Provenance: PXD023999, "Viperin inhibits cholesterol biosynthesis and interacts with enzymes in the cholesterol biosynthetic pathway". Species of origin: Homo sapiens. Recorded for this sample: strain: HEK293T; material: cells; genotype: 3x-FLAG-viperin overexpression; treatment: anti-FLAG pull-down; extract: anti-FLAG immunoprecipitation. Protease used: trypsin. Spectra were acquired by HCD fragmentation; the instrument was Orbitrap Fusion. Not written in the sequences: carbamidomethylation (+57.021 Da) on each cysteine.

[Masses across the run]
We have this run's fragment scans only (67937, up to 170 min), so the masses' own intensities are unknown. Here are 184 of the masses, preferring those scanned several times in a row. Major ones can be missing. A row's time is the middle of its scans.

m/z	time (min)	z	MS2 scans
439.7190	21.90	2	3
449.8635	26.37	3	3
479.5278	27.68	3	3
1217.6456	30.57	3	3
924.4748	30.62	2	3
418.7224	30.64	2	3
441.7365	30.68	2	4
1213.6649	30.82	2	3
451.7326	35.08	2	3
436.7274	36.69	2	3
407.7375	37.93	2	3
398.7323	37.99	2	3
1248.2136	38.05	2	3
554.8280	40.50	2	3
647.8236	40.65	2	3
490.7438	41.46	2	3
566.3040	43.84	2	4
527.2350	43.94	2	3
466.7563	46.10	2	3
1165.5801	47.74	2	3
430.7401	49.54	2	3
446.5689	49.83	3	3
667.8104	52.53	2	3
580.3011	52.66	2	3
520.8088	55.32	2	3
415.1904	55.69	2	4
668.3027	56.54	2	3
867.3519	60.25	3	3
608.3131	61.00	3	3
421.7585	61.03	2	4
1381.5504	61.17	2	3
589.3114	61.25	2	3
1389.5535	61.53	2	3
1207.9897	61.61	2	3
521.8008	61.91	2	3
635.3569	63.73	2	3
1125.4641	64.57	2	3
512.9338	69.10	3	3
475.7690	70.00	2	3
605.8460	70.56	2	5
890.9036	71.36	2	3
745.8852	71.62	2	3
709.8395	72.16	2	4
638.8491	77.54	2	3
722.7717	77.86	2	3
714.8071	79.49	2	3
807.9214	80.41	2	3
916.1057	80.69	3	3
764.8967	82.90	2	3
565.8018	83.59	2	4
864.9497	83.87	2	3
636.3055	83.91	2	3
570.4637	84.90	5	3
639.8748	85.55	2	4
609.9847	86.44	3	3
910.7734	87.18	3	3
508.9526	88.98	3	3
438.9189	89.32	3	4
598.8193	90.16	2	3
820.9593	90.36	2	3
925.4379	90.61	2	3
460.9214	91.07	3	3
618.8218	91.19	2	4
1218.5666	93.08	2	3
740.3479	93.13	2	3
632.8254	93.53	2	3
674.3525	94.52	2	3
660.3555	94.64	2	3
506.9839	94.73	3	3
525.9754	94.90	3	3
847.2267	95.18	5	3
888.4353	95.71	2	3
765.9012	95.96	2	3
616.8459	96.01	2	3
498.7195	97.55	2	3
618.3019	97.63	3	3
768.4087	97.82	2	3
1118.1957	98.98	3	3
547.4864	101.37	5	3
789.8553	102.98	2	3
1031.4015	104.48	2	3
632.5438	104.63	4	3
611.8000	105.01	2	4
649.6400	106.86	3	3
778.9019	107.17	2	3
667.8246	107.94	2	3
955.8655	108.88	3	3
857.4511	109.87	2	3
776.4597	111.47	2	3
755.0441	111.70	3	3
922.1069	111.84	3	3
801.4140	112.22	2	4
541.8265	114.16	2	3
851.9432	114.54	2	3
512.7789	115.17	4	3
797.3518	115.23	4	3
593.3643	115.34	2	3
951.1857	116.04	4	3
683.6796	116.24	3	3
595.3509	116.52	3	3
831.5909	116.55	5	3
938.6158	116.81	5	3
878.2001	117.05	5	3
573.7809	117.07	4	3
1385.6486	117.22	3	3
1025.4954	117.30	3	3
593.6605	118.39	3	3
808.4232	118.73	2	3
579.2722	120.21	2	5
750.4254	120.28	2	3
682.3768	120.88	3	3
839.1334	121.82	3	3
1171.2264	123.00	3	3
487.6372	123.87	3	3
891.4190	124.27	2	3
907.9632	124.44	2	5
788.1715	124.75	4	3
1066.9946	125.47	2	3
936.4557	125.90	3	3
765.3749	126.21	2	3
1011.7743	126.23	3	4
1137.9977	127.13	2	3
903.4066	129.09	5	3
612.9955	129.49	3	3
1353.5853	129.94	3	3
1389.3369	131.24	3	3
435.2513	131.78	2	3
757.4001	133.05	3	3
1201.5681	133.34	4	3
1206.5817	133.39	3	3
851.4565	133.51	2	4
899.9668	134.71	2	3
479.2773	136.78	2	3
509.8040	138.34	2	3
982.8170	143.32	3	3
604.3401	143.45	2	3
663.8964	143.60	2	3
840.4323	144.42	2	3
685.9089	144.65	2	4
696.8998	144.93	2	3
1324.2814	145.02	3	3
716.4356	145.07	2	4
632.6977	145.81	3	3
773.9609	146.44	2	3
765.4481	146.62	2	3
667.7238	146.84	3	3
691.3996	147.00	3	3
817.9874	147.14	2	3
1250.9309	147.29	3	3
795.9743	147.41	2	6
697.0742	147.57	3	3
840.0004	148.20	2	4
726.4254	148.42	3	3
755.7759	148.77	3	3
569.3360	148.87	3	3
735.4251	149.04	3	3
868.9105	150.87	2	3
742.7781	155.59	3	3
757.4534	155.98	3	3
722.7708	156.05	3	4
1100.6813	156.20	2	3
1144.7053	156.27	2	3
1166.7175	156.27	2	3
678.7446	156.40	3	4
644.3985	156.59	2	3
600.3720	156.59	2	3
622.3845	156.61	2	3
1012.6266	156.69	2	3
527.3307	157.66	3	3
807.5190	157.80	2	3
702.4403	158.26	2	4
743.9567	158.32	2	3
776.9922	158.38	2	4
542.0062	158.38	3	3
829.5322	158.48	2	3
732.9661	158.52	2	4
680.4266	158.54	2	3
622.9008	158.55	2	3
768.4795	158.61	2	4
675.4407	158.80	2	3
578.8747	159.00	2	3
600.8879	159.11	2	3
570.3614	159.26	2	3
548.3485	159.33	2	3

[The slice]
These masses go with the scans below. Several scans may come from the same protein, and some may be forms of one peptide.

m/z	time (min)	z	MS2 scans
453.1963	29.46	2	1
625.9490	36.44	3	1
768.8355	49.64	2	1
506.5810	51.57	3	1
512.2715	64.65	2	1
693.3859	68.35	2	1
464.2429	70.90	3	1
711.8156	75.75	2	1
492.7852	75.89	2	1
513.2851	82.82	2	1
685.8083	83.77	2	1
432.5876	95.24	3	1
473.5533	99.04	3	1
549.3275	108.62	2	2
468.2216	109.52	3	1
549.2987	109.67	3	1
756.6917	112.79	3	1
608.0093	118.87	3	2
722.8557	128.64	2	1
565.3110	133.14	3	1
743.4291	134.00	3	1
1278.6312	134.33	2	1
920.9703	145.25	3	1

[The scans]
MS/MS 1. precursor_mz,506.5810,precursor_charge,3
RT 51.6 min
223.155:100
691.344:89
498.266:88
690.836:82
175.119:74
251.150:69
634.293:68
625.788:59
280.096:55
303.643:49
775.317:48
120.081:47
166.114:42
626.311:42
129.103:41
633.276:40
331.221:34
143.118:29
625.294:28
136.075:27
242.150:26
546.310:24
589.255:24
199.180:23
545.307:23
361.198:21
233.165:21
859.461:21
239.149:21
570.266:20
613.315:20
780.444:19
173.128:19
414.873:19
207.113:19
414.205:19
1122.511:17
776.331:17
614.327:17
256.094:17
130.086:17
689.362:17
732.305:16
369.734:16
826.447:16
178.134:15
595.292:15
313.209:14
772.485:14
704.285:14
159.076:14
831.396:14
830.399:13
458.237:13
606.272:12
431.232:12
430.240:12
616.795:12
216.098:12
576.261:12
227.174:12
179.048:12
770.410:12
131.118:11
Suggested sequence: HLQSFIADCDRR (99%)
Matched peaks:
120.081: imm. F
166.114: y2++
175.119: y1
216.098: int. QS
223.155: a2
242.150: int. LQ
251.150: b2
303.643: y4++
313.209: y2-H2O
331.221: y2
361.198: b3-H2O
570.266: y9++
589.255: y4-NH3
595.292: b5-H2O
606.272: y4
613.315: b5
625.294: y10-H2O++
625.788: y10-NH3++
634.293: y10++
690.836: y11++
691.344: y11++ isotope
704.285: y5-NH3
775.317: y6-NH3
1122.511: y9-NH3

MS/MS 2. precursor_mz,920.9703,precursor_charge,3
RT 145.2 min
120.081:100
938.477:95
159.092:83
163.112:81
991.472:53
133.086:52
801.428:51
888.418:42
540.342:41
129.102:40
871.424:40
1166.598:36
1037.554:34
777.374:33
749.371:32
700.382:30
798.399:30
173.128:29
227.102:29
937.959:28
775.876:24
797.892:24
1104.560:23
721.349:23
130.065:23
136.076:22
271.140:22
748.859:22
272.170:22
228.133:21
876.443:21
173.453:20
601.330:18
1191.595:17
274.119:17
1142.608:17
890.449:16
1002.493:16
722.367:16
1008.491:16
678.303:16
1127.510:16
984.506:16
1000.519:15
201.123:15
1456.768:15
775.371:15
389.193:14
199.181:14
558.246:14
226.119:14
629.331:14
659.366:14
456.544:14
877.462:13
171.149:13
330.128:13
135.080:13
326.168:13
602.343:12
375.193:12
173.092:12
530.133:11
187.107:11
Suggested sequence: unassigned

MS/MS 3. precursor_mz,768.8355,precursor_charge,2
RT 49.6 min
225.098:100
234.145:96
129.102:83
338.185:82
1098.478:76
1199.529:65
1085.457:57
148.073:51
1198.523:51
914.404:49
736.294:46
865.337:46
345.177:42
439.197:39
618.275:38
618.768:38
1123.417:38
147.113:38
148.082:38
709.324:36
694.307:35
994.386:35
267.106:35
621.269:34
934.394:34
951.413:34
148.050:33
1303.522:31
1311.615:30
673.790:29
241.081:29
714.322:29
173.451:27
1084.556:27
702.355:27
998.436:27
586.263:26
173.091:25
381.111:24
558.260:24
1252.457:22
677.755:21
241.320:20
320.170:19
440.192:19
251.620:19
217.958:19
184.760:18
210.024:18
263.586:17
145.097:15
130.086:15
Suggested sequence: TAEHFQEAMEESK (99%)
Matched peaks:
129.102: y1-H2O
130.086: y1-NH3
145.097: a2
147.113: y1
173.091: b2
234.145: y2
345.177: y3-H2O
439.197: b4
586.263: b5
618.275: y10++
673.790: y11-H2O++
694.307: y6
714.322: b6
914.404: b8
934.394: y8-NH3
951.413: y8
1098.478: y9
1303.522: b11

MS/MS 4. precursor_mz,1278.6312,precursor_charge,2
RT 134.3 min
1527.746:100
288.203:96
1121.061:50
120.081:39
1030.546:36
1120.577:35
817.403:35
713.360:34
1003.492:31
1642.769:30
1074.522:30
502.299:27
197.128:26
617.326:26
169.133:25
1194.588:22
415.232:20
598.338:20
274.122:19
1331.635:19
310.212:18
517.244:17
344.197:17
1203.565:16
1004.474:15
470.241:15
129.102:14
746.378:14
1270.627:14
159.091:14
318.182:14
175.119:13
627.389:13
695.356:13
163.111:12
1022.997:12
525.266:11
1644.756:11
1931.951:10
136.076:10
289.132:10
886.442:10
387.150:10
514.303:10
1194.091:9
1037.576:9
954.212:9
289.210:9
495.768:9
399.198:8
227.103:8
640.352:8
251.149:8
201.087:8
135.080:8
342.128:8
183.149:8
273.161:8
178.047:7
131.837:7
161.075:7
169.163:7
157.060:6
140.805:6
Suggested sequence: unknown

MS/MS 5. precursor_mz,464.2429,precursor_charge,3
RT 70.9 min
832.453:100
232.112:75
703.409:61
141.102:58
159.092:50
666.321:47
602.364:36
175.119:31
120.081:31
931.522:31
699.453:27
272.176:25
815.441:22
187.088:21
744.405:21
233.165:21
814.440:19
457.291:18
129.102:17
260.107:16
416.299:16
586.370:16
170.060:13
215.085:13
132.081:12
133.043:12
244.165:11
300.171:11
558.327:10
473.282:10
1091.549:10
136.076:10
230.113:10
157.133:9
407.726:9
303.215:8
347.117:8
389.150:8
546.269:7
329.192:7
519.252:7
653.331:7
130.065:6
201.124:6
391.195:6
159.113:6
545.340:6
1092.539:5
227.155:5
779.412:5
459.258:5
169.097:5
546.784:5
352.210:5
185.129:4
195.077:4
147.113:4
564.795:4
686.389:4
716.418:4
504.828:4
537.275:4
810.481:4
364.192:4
Suggested sequence: LWCVETGEIKR (98%)
Matched peaks:
133.043: imm. C(cam)
159.092: imm. W
175.119: y1
232.112: int. CV-CO
260.107: int. CV
272.176: a2
300.171: b2
303.215: y2
347.117: int. WC
352.210: y6++
389.150: int. CVE
407.726: y7-H2O++
416.299: y3
537.275: y9-H2O++
545.340: y4
602.364: y5
686.389: y6-NH3
703.409: y6
814.440: y7-H2O
832.453: y7
931.522: y8
1091.549: y9

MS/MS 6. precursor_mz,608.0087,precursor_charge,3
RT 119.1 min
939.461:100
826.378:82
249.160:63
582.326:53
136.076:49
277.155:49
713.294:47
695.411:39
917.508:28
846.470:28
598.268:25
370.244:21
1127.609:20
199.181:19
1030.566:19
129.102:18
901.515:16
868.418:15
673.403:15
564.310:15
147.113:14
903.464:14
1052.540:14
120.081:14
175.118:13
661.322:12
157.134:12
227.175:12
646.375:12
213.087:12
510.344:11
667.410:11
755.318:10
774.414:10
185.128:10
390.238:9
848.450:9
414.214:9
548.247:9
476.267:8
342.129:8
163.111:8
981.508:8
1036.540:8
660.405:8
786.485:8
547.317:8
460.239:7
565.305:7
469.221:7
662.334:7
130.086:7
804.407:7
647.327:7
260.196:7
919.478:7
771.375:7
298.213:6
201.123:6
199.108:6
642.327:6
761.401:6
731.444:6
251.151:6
Suggested sequence: KGLAPDLPEDLYHLIK (99%)
Matched peaks:
129.102: y1-H2O
130.086: y1-NH3
136.076: imm. Y
147.113: y1
260.196: y2
342.129: int. PED
370.244: b4
414.214: int. LYH
510.344: y4
564.310: y9++
565.305: b6-NH3
582.326: b6
667.410: a7
673.403: y5
695.411: b7
786.485: y6
901.515: y7
1030.566: y8
1036.540: b10
1127.609: y9

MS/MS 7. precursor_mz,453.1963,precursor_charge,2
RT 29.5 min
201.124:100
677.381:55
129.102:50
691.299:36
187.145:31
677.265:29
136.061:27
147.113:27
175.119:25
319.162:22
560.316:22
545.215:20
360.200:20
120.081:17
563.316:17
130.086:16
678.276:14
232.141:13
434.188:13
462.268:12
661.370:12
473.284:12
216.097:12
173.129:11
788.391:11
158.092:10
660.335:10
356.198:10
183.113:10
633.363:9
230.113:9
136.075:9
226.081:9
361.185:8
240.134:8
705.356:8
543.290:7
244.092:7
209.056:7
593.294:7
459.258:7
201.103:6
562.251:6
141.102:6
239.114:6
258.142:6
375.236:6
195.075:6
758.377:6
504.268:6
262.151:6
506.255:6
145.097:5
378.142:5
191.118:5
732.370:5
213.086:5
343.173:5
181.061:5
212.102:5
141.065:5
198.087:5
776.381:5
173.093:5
Suggested sequence: DLDQDGDK (99%)
Matched peaks:
129.102: y1-H2O
130.086: y1-NH3
147.113: y1
201.124: a2
319.162: y3
434.188: y4
545.215: y5-NH3
562.251: y5
677.265: y6

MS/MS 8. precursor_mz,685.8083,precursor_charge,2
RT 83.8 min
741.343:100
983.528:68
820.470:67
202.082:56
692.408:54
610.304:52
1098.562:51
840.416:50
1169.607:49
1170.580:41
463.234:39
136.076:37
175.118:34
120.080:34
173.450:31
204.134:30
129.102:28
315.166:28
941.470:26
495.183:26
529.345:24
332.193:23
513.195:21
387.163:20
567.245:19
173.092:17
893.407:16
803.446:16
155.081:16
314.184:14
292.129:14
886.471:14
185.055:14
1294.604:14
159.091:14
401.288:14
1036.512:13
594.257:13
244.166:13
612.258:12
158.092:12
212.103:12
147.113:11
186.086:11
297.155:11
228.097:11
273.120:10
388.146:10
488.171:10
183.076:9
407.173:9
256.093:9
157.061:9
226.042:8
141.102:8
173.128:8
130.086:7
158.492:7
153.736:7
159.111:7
Suggested sequence: EADNTVMFMQGK (99%)
Matched peaks:
120.080: imm. F
129.102: y1-H2O
130.086: y1-NH3
147.113: y1
173.092: a2
183.076: b2-H2O
204.134: y2
314.184: y3-H2O
315.166: y3-NH3
332.193: y3
407.173: int. FMQ
463.234: y4
513.195: b5-H2O
610.304: y5
612.258: b6-H2O
741.343: y6
840.416: y7
941.470: y8
Looks chimeric with: SNADYQYQLLR [z=2] - y1 175.118, b2 202.082, b3 273.120, b4 388.146, y3 401.288, y4 529.345, y5 692.408, y6 820.470, y7 983.528, y8 1098.562

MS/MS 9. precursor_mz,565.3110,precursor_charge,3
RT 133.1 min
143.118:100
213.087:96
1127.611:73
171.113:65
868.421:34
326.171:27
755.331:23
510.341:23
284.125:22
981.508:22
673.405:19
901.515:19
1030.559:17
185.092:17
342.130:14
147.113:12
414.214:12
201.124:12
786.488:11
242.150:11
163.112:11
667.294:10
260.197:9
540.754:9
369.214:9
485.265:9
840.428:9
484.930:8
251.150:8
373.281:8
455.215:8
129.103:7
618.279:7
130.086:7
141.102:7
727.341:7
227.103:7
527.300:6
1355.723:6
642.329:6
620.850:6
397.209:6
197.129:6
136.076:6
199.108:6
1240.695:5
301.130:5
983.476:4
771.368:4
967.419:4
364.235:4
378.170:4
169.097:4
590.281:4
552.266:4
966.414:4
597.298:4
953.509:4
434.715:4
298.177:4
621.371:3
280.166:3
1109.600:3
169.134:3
Against scan 6, this peptide measures about 128.09 Da lighter. Recurring here: scan 6's y1, y2, y4, y5, y6, y7, y8 and y9. Shifted by that mass: that scan's b4 to 242.150 (b3 here).
Suggested sequence: GLAPDLPEDLYHLIK (99%)
Matched peaks:
129.103: y1-H2O
130.086: y1-NH3
136.076: imm. Y
141.102: int. AP-CO
143.118: a2
147.113: y1
169.097: int. AP
171.113: b2
185.092: int. PD-CO
199.108: int. PE-CO
213.087: int. PD
227.103: int. PE
242.150: b3
251.150: int. HL
260.197: y2
284.125: int. APD
301.130: int. YH
326.171: int. PDL
342.130: int. PED
364.235: int. HLI
373.281: y3
397.209: int. LAPD
414.214: int. LYH
455.215: int. DLPE
484.930: y12+++
485.265: y12+++ isotope
510.341: y4
527.300: int. LYHL
552.266: int. PDLPE
618.279: int. PEDLY
620.850: y10++
667.294: int. PDLPED
673.405: y5
786.488: y6
901.515: y7
1030.559: y8
1109.600: y9-H2O
1127.611: y9
1240.695: y10
1355.723: y11

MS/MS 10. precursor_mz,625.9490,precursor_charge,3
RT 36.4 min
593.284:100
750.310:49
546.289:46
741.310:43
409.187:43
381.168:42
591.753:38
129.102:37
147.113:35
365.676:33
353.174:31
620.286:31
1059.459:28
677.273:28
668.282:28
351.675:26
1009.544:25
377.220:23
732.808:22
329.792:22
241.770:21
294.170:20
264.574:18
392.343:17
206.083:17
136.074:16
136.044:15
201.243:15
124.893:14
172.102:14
Suggested sequence: HRPSDHSYSDSTEMVK (90%)
Matched peaks:
129.102: y1-H2O
136.074: imm. Y
147.113: y1
294.170: b2
365.676: b6++
377.220: y3
409.187: b7++
591.753: b10++
593.284: b5
677.273: b12-NH3++
741.310: b13-H2O++
750.310: b13++
1059.459: y9

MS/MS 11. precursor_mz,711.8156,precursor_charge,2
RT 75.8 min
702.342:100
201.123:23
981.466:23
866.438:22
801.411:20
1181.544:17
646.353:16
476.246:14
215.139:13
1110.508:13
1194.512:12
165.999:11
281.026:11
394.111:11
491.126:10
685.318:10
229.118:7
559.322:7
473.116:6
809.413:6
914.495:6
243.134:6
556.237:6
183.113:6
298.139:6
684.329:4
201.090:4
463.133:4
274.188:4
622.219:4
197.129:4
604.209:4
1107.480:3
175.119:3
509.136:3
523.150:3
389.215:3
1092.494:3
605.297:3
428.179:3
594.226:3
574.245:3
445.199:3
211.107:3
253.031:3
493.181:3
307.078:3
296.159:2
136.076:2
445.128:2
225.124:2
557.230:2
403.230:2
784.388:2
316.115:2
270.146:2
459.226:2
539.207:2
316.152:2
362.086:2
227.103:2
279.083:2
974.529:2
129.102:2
Suggested sequence: VESEESGDEEGKK (90%)
Matched peaks:
129.102: y1-H2O
201.123: a2
211.107: b2-H2O
229.118: b2
298.139: b3-H2O
316.152: b3
445.199: b4
574.245: b5
1107.480: y10
1194.512: y11
Looks chimeric with: ELAEDGYSGVEVR [z=2] - y1 175.119, b2 243.134, y2 274.188, y3 403.230, y5 559.322, y6 646.353, y7 809.413, y8 866.438, y9 981.466, y10 1110.508, y11 1181.544

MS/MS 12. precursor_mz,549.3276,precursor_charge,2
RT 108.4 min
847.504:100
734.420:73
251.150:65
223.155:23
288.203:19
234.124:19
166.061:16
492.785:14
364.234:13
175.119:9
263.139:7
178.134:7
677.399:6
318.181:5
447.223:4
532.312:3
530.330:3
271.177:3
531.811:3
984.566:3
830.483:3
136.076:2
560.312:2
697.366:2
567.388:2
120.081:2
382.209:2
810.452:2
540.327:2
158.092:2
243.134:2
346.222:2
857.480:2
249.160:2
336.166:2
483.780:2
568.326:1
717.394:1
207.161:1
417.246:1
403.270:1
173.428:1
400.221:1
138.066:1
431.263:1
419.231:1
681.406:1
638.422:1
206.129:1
Suggested sequence: LHLGFIEIR (99%)
Matched peaks:
120.081: imm. F
158.092: y1-NH3
175.119: y1
223.155: a2
243.134: int. IE
251.150: b2
271.177: y2-NH3
288.203: y2
318.181: int. LGF
346.222: b3-H2O
364.234: b3
400.221: y3-NH3
417.246: y3
431.263: int. LGFI
447.223: int. GFIE
483.780: y8-H2O++
492.785: y8++
530.330: y4
540.327: p-H2O++
568.326: b5
677.399: y5
681.406: b6
717.394: y6-NH3
734.420: y6
810.452: b7
830.483: y7-NH3
847.504: y7
984.566: y8

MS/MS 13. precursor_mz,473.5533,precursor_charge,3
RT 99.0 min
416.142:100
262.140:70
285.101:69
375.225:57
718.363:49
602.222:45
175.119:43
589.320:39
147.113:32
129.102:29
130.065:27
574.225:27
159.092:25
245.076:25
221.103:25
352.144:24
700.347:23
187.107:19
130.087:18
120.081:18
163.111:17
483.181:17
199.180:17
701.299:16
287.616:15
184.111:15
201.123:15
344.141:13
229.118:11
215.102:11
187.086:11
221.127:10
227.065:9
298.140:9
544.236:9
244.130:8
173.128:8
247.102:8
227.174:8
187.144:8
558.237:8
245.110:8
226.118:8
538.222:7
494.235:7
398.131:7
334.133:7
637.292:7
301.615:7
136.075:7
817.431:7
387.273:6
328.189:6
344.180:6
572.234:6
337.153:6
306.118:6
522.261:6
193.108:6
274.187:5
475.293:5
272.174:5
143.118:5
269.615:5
Suggested sequence: M(ox)HMWVEDVLDK (99%)
Matched peaks:
129.102: y1-H2O
130.087: y1-NH3
147.113: y1
159.092: imm. W
187.107: int. DV-CO
201.123: int. VE-CO
215.102: int. DV
221.103: b2-CH4SO
227.065: int. ED-H2O
229.118: int. VE
244.130: y2-H2O
245.076: int. ED
245.110: y2-NH3
262.140: y2
285.101: b2
301.615: b4++
328.189: int. DVL
352.144: b3-CH4SO
375.225: y3
398.131: b3-H2O
416.142: b3
538.222: b4-CH4SO
574.225: a4
589.320: y5
602.222: b4
637.292: b5-CH4SO
700.347: y6-H2O
718.363: y6
817.431: y7

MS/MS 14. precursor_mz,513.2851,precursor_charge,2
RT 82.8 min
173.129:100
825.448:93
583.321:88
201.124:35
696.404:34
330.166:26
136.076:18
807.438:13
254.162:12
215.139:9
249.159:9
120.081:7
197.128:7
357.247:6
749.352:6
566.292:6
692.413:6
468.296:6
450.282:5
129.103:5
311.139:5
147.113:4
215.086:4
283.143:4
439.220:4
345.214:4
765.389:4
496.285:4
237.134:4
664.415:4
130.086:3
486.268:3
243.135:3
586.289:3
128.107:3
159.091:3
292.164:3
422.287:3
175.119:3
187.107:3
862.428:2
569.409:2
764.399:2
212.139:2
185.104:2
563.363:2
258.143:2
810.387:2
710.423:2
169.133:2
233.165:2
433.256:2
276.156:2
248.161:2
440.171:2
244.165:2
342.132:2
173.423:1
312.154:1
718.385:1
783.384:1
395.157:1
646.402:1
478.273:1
Suggested sequence: SLELNPPQK (90%)
Matched peaks:
129.103: y1-H2O
130.086: y1-NH3
147.113: y1
173.129: a2
201.124: b2
215.139: int. LE-CO
243.135: int. LE
258.143: y2-NH3
292.164: y5++
312.154: b3-H2O
330.166: b3
566.292: y5-NH3
583.321: y5
696.404: y6
807.438: y7-H2O
825.448: y7
862.428: b8-NH3

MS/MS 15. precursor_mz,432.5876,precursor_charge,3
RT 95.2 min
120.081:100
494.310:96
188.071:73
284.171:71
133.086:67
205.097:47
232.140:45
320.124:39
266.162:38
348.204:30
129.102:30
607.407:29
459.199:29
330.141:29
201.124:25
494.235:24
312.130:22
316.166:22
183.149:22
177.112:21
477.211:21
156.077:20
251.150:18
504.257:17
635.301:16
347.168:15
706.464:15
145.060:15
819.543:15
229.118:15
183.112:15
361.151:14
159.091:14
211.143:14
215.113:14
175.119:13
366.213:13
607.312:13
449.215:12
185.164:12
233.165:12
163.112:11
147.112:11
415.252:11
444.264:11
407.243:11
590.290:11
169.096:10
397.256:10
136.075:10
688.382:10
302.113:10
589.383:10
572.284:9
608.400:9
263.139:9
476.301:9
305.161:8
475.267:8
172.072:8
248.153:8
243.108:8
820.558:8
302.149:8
Suggested sequence: SGGGAFLVLPLHK (99%)
Matched peaks:
120.081: imm. F
129.102: y1-H2O
145.060: b2
147.112: y1
172.072: int. GGG
243.108: int. GGGA
266.162: y2-H2O
284.171: y2
312.130: b5-H2O
330.141: b5
348.204: int. PLH
397.256: y3
449.215: a6
459.199: b6-H2O
476.301: y4-H2O
477.211: b6
494.310: y4
572.284: b7-H2O
590.290: b7
706.464: y6
819.543: y7

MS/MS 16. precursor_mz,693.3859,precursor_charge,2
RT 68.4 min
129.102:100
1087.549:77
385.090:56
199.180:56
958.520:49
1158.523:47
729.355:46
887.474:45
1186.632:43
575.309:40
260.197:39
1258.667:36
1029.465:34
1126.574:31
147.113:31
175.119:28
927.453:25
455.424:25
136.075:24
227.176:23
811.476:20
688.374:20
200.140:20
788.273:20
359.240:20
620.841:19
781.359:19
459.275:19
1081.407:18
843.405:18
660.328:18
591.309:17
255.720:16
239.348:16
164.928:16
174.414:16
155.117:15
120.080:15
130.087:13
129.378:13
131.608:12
Suggested sequence: KAVEAAQLAEDLK (99%)
Matched peaks:
129.102: y1-H2O
130.087: y1-NH3
147.113: y1
200.140: b2
260.197: y2
575.309: y5
811.476: b8
887.474: y8
958.520: y9
1087.549: y10
1126.574: b11
1186.632: y11

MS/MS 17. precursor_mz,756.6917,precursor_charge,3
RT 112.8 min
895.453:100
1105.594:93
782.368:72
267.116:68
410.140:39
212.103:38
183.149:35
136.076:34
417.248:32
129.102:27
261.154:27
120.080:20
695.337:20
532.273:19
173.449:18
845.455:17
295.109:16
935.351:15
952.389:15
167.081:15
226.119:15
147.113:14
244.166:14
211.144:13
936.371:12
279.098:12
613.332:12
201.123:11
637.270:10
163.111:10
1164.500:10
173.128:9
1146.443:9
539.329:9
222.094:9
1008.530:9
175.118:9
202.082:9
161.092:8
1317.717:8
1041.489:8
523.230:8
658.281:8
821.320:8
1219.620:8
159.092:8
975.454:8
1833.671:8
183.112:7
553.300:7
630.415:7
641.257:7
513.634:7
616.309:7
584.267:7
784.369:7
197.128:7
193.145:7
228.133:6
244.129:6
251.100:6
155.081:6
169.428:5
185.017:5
Suggested sequence: MYDLNSNNPNPIISYDGVNK (99%)
Matched peaks:
129.102: y1-H2O
136.076: imm. Y
147.113: y1
173.128: int. IS-CO
183.112: int. IS-H2O
183.149: int. PI-CO
201.123: int. IS
202.082: int. NS
211.144: int. PI
212.103: int. NP
228.133: int. LN
244.129: y2-NH3
261.154: y2
267.116: a2
279.098: int. YD
295.109: b2
410.140: b3
417.248: y4
523.230: b4
532.273: y5
553.300: y10++
637.270: b5
695.337: y6
782.368: y7
821.320: b7-NH3
895.453: y8
935.351: b8-NH3
952.389: b8
1008.530: y9
1105.594: y10
1146.443: b10-NH3
1219.620: y11

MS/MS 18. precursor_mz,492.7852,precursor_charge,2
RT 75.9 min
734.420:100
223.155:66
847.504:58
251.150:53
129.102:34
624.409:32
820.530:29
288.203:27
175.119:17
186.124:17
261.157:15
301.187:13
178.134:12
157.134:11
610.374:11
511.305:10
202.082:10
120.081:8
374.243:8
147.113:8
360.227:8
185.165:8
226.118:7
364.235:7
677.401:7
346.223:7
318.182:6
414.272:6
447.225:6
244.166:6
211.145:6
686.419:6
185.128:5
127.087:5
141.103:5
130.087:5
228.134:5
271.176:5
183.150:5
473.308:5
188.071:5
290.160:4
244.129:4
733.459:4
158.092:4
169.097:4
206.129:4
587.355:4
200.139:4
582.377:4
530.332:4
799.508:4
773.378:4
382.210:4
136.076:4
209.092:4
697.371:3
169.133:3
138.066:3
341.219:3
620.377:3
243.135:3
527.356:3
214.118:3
Compared with scan 12, the neutral mass is about 113.08 Da lighter. The peaks in common include scan 12's y1, y2, y4, y5, y6 and y7. Shifted by that mass: scan 12's b3 to 251.150 (b2 here), b7 to 697.371 (b6 here).
Suggested sequence: HLGFIEIR (99%)
Matched peaks:
120.081: imm. F
158.092: y1-NH3
175.119: y1
223.155: a2
243.135: int. IE
251.150: b2
271.176: y2-NH3
288.203: y2
290.160: b3-H2O
318.182: int. LGF
447.225: int. GFIE
530.332: y4
677.401: y5
697.371: b6
734.420: y6
847.504: y7

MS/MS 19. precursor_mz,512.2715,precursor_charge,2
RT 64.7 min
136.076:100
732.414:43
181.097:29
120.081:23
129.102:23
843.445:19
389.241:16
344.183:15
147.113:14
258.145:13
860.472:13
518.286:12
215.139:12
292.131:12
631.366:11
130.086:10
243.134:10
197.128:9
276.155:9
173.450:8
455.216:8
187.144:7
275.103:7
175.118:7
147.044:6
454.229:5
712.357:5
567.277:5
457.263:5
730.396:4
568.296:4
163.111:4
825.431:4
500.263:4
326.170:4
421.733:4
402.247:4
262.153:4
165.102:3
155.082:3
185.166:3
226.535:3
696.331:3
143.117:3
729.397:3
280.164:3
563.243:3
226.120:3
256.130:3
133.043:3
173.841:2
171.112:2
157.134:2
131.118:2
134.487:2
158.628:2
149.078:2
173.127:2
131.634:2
Suggested sequence: YQTLELEK (99%)
Matched peaks:
129.102: y1-H2O
130.086: y1-NH3
136.076: imm. Y
147.113: y1
187.144: int. TL-CO
197.128: int. TL-H2O
215.139: int. TL
243.134: int. LE
258.145: y2-H2O
275.103: b2-NH3
276.155: y2
292.131: b2
326.170: int. TLE-H2O
344.183: int. TLE
389.241: y3
421.733: y7-H2O++
457.263: int. TLEL
518.286: y4
631.366: y5
732.414: y6
843.445: y7-NH3
860.472: y7

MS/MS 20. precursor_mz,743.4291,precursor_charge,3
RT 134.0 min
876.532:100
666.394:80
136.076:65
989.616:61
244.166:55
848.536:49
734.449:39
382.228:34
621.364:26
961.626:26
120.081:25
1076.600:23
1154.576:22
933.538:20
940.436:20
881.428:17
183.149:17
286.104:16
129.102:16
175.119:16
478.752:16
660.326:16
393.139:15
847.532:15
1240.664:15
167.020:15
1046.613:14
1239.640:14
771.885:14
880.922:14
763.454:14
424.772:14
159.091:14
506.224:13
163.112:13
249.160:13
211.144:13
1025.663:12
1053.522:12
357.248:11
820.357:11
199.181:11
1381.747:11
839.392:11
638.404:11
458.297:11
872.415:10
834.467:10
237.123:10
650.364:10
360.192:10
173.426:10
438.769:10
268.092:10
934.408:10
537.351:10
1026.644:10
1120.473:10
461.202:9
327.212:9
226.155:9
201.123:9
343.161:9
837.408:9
Suggested sequence: LGRPLEPILYNDILYTLPK (99%)
Matched peaks:
129.102: y1-H2O
136.076: imm. Y
183.149: int. PL-CO
211.144: int. PL
226.155: y2-H2O
244.166: y2
327.212: b3
343.161: int. NDI
357.248: y3
382.228: b7++
393.139: int. YND
438.769: b8++
458.297: y4
506.224: int. LYND
537.351: b5
621.364: y5
666.394: b6
734.449: y6
763.454: b7
847.532: y7
848.536: a8
876.532: b8
961.626: a9
989.616: b9
1076.600: y9
1381.747: b12

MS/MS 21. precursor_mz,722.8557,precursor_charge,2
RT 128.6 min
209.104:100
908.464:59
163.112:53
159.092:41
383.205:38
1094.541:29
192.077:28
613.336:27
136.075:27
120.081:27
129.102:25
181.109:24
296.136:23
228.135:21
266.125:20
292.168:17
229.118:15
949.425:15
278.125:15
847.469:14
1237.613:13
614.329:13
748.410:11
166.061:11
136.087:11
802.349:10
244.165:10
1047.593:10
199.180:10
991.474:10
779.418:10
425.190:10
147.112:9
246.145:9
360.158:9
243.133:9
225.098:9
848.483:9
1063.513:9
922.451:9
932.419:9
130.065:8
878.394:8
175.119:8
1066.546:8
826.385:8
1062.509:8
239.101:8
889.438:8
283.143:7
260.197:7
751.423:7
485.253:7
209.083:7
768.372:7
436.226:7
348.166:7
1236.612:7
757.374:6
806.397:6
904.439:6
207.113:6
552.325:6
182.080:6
Suggested sequence: AHSFLMDFIHQV (99%)
Matched peaks:
120.081: imm. F
181.109: a2
209.104: b2
228.135: y2-H2O
229.118: y2-NH3
246.145: y2
278.125: b3-H2O
296.136: b3
360.158: int. LMD
383.205: y3
425.190: b4-H2O
485.253: int. HSFL
802.349: b7
949.425: b8
1062.509: b9
1063.513: b9 isotope
1236.612: y10

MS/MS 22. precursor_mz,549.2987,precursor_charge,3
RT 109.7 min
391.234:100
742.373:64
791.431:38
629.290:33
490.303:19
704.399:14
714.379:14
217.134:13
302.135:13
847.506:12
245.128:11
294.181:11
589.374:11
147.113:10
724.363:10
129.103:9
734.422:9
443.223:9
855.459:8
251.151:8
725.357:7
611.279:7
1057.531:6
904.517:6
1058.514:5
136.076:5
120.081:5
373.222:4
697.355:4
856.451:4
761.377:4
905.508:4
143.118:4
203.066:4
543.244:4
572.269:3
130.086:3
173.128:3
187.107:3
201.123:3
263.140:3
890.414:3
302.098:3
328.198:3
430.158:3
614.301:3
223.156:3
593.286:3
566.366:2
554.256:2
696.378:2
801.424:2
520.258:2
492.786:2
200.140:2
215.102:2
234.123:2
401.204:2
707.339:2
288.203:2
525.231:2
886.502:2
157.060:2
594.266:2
Suggested sequence: KAQDEGLLSDVVPFK (99%)
Matched peaks:
120.081: imm. F
129.103: y1-H2O
130.086: y1-NH3
147.113: y1
173.128: int. LS-CO
187.107: int. DV-CO
200.140: b2
201.123: int. LS
203.066: int. SD
215.102: int. DV
217.134: int. PF-CO
245.128: int. PF
294.181: y2
302.098: int. DEG
302.135: int. SDV
328.198: b3
373.222: y3-H2O
391.234: y3
401.204: int. SDVV
430.158: int. QDEG
443.223: b4
490.303: y4
520.258: b10-H2O++
554.256: b5-H2O
572.269: b5
589.374: y5
611.279: b6-H2O
629.290: b6
704.399: y6
714.379: a7
724.363: b7-H2O
742.373: b7
791.431: y7
855.459: b8
886.502: y8-H2O
904.517: y8

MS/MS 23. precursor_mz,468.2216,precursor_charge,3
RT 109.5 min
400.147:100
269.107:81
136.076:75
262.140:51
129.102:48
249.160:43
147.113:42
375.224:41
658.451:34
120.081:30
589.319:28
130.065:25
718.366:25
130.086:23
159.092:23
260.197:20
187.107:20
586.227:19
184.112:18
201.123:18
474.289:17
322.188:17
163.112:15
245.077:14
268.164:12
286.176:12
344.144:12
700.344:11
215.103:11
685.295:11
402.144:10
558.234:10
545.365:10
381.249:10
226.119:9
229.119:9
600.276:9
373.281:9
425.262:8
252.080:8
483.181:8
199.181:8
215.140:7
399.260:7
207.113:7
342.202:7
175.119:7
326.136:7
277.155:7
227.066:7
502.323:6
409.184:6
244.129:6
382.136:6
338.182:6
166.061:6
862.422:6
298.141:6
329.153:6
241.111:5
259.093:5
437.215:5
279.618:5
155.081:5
Against scan 13, the neutral mass is about 16.00 Da lighter. Shared peaks include scan 13's y1, y2, y3, y5 and y6. Moved by the same mass: scan 13's b2 to 269.107, b3 to 400.147, b4 to 586.227.
Suggested sequence: MHMWVEDVLDK (99%)
Matched peaks:
129.102: y1-H2O
130.086: y1-NH3
147.113: y1
159.092: imm. W
187.107: int. DV-CO
201.123: int. VE-CO
215.103: int. DV
227.066: int. ED-H2O
229.119: int. VE
241.111: a2
244.129: y2-H2O
245.077: int. ED
262.140: y2
269.107: b2
326.136: int. VED-H2O
344.144: int. VED
375.224: y3
382.136: b3-H2O
400.147: b3
474.289: y4
558.234: a4
586.227: b4
589.319: y5
685.295: b5
718.366: y6

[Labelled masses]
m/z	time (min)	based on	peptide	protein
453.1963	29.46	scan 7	DLDQDGDK	SDF4
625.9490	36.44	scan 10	HRPSDHSYSDSTEMVK	CHUK
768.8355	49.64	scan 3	TAEHFQEAMEESK	SDF4
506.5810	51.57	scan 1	HLQSFIADCDRR	LUC7L2
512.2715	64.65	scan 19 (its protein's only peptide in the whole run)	YQTLELEK	HOXB5 (or a close relative) (rests on one peptide)
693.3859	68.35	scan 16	KAVEAAQLAEDLK	RNF40
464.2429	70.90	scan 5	LWCVETGEIKR	MLST8
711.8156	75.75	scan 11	VESEESGDEEGKK	PPP1R7
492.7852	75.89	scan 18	HLGFIEIR	LUC7L2
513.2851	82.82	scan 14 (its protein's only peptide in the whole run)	SLELNPPQK	RGPD1 (or a close relative) (rests on one peptide)
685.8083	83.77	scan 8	EADNTVMFMQGK	CHUK
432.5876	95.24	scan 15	SGGGAFLVLPLHK	CORO1C
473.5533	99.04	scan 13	M(ox)HMWVEDVLDK	PCYOX1
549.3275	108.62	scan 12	LHLGFIEIR	LUC7L2
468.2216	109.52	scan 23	MHMWVEDVLDK	PCYOX1
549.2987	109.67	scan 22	KAQDEGLLSDVVPFK	HADHB
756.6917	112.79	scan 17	MYDLNSNNPNPIISYDGVNK	MLST8
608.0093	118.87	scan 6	KGLAPDLPEDLYHLIK	RPS13
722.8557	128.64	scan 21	AHSFLMDFIHQV	NUP133
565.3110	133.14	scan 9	GLAPDLPEDLYHLIK	RPS13
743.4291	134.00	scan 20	LGRPLEPILYNDILYTLPK	FOCAD
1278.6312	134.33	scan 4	unlabelled	-
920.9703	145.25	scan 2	unlabelled	-

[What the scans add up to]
- Scans 1, 12 and 18: 3 peptides of Putative RNA-binding protein Luc7-like 2 (LUC7L2, Q9Y383). These scans cover residues 89-100 and 214-222 of its 392 residues.
- Scans 3 and 7: 2 peptides of 45 kDa calcium-binding protein (SDF4, Q9BRK5). These scans cover residues 131-143 and 244-251 of its 362 residues.
- Scans 5 and 17: 2 peptides of Target of rapamycin complex subunit LST8 (MLST8, Q9BVC4). These scans cover residues 67-86 and 296-306 of its 326 residues.
- Scans 6 and 9: 2 peptides of Small ribosomal subunit protein uS15 (RPS13, P62277). These scans cover residues 78-93 of its 151 residues.
- Scans 8 and 10: 2 peptides of Inhibitor of nuclear factor kappa-B kinase subunit alpha (CHUK, O15111). These scans cover residues 573-588 and 634-645 of its 745 residues.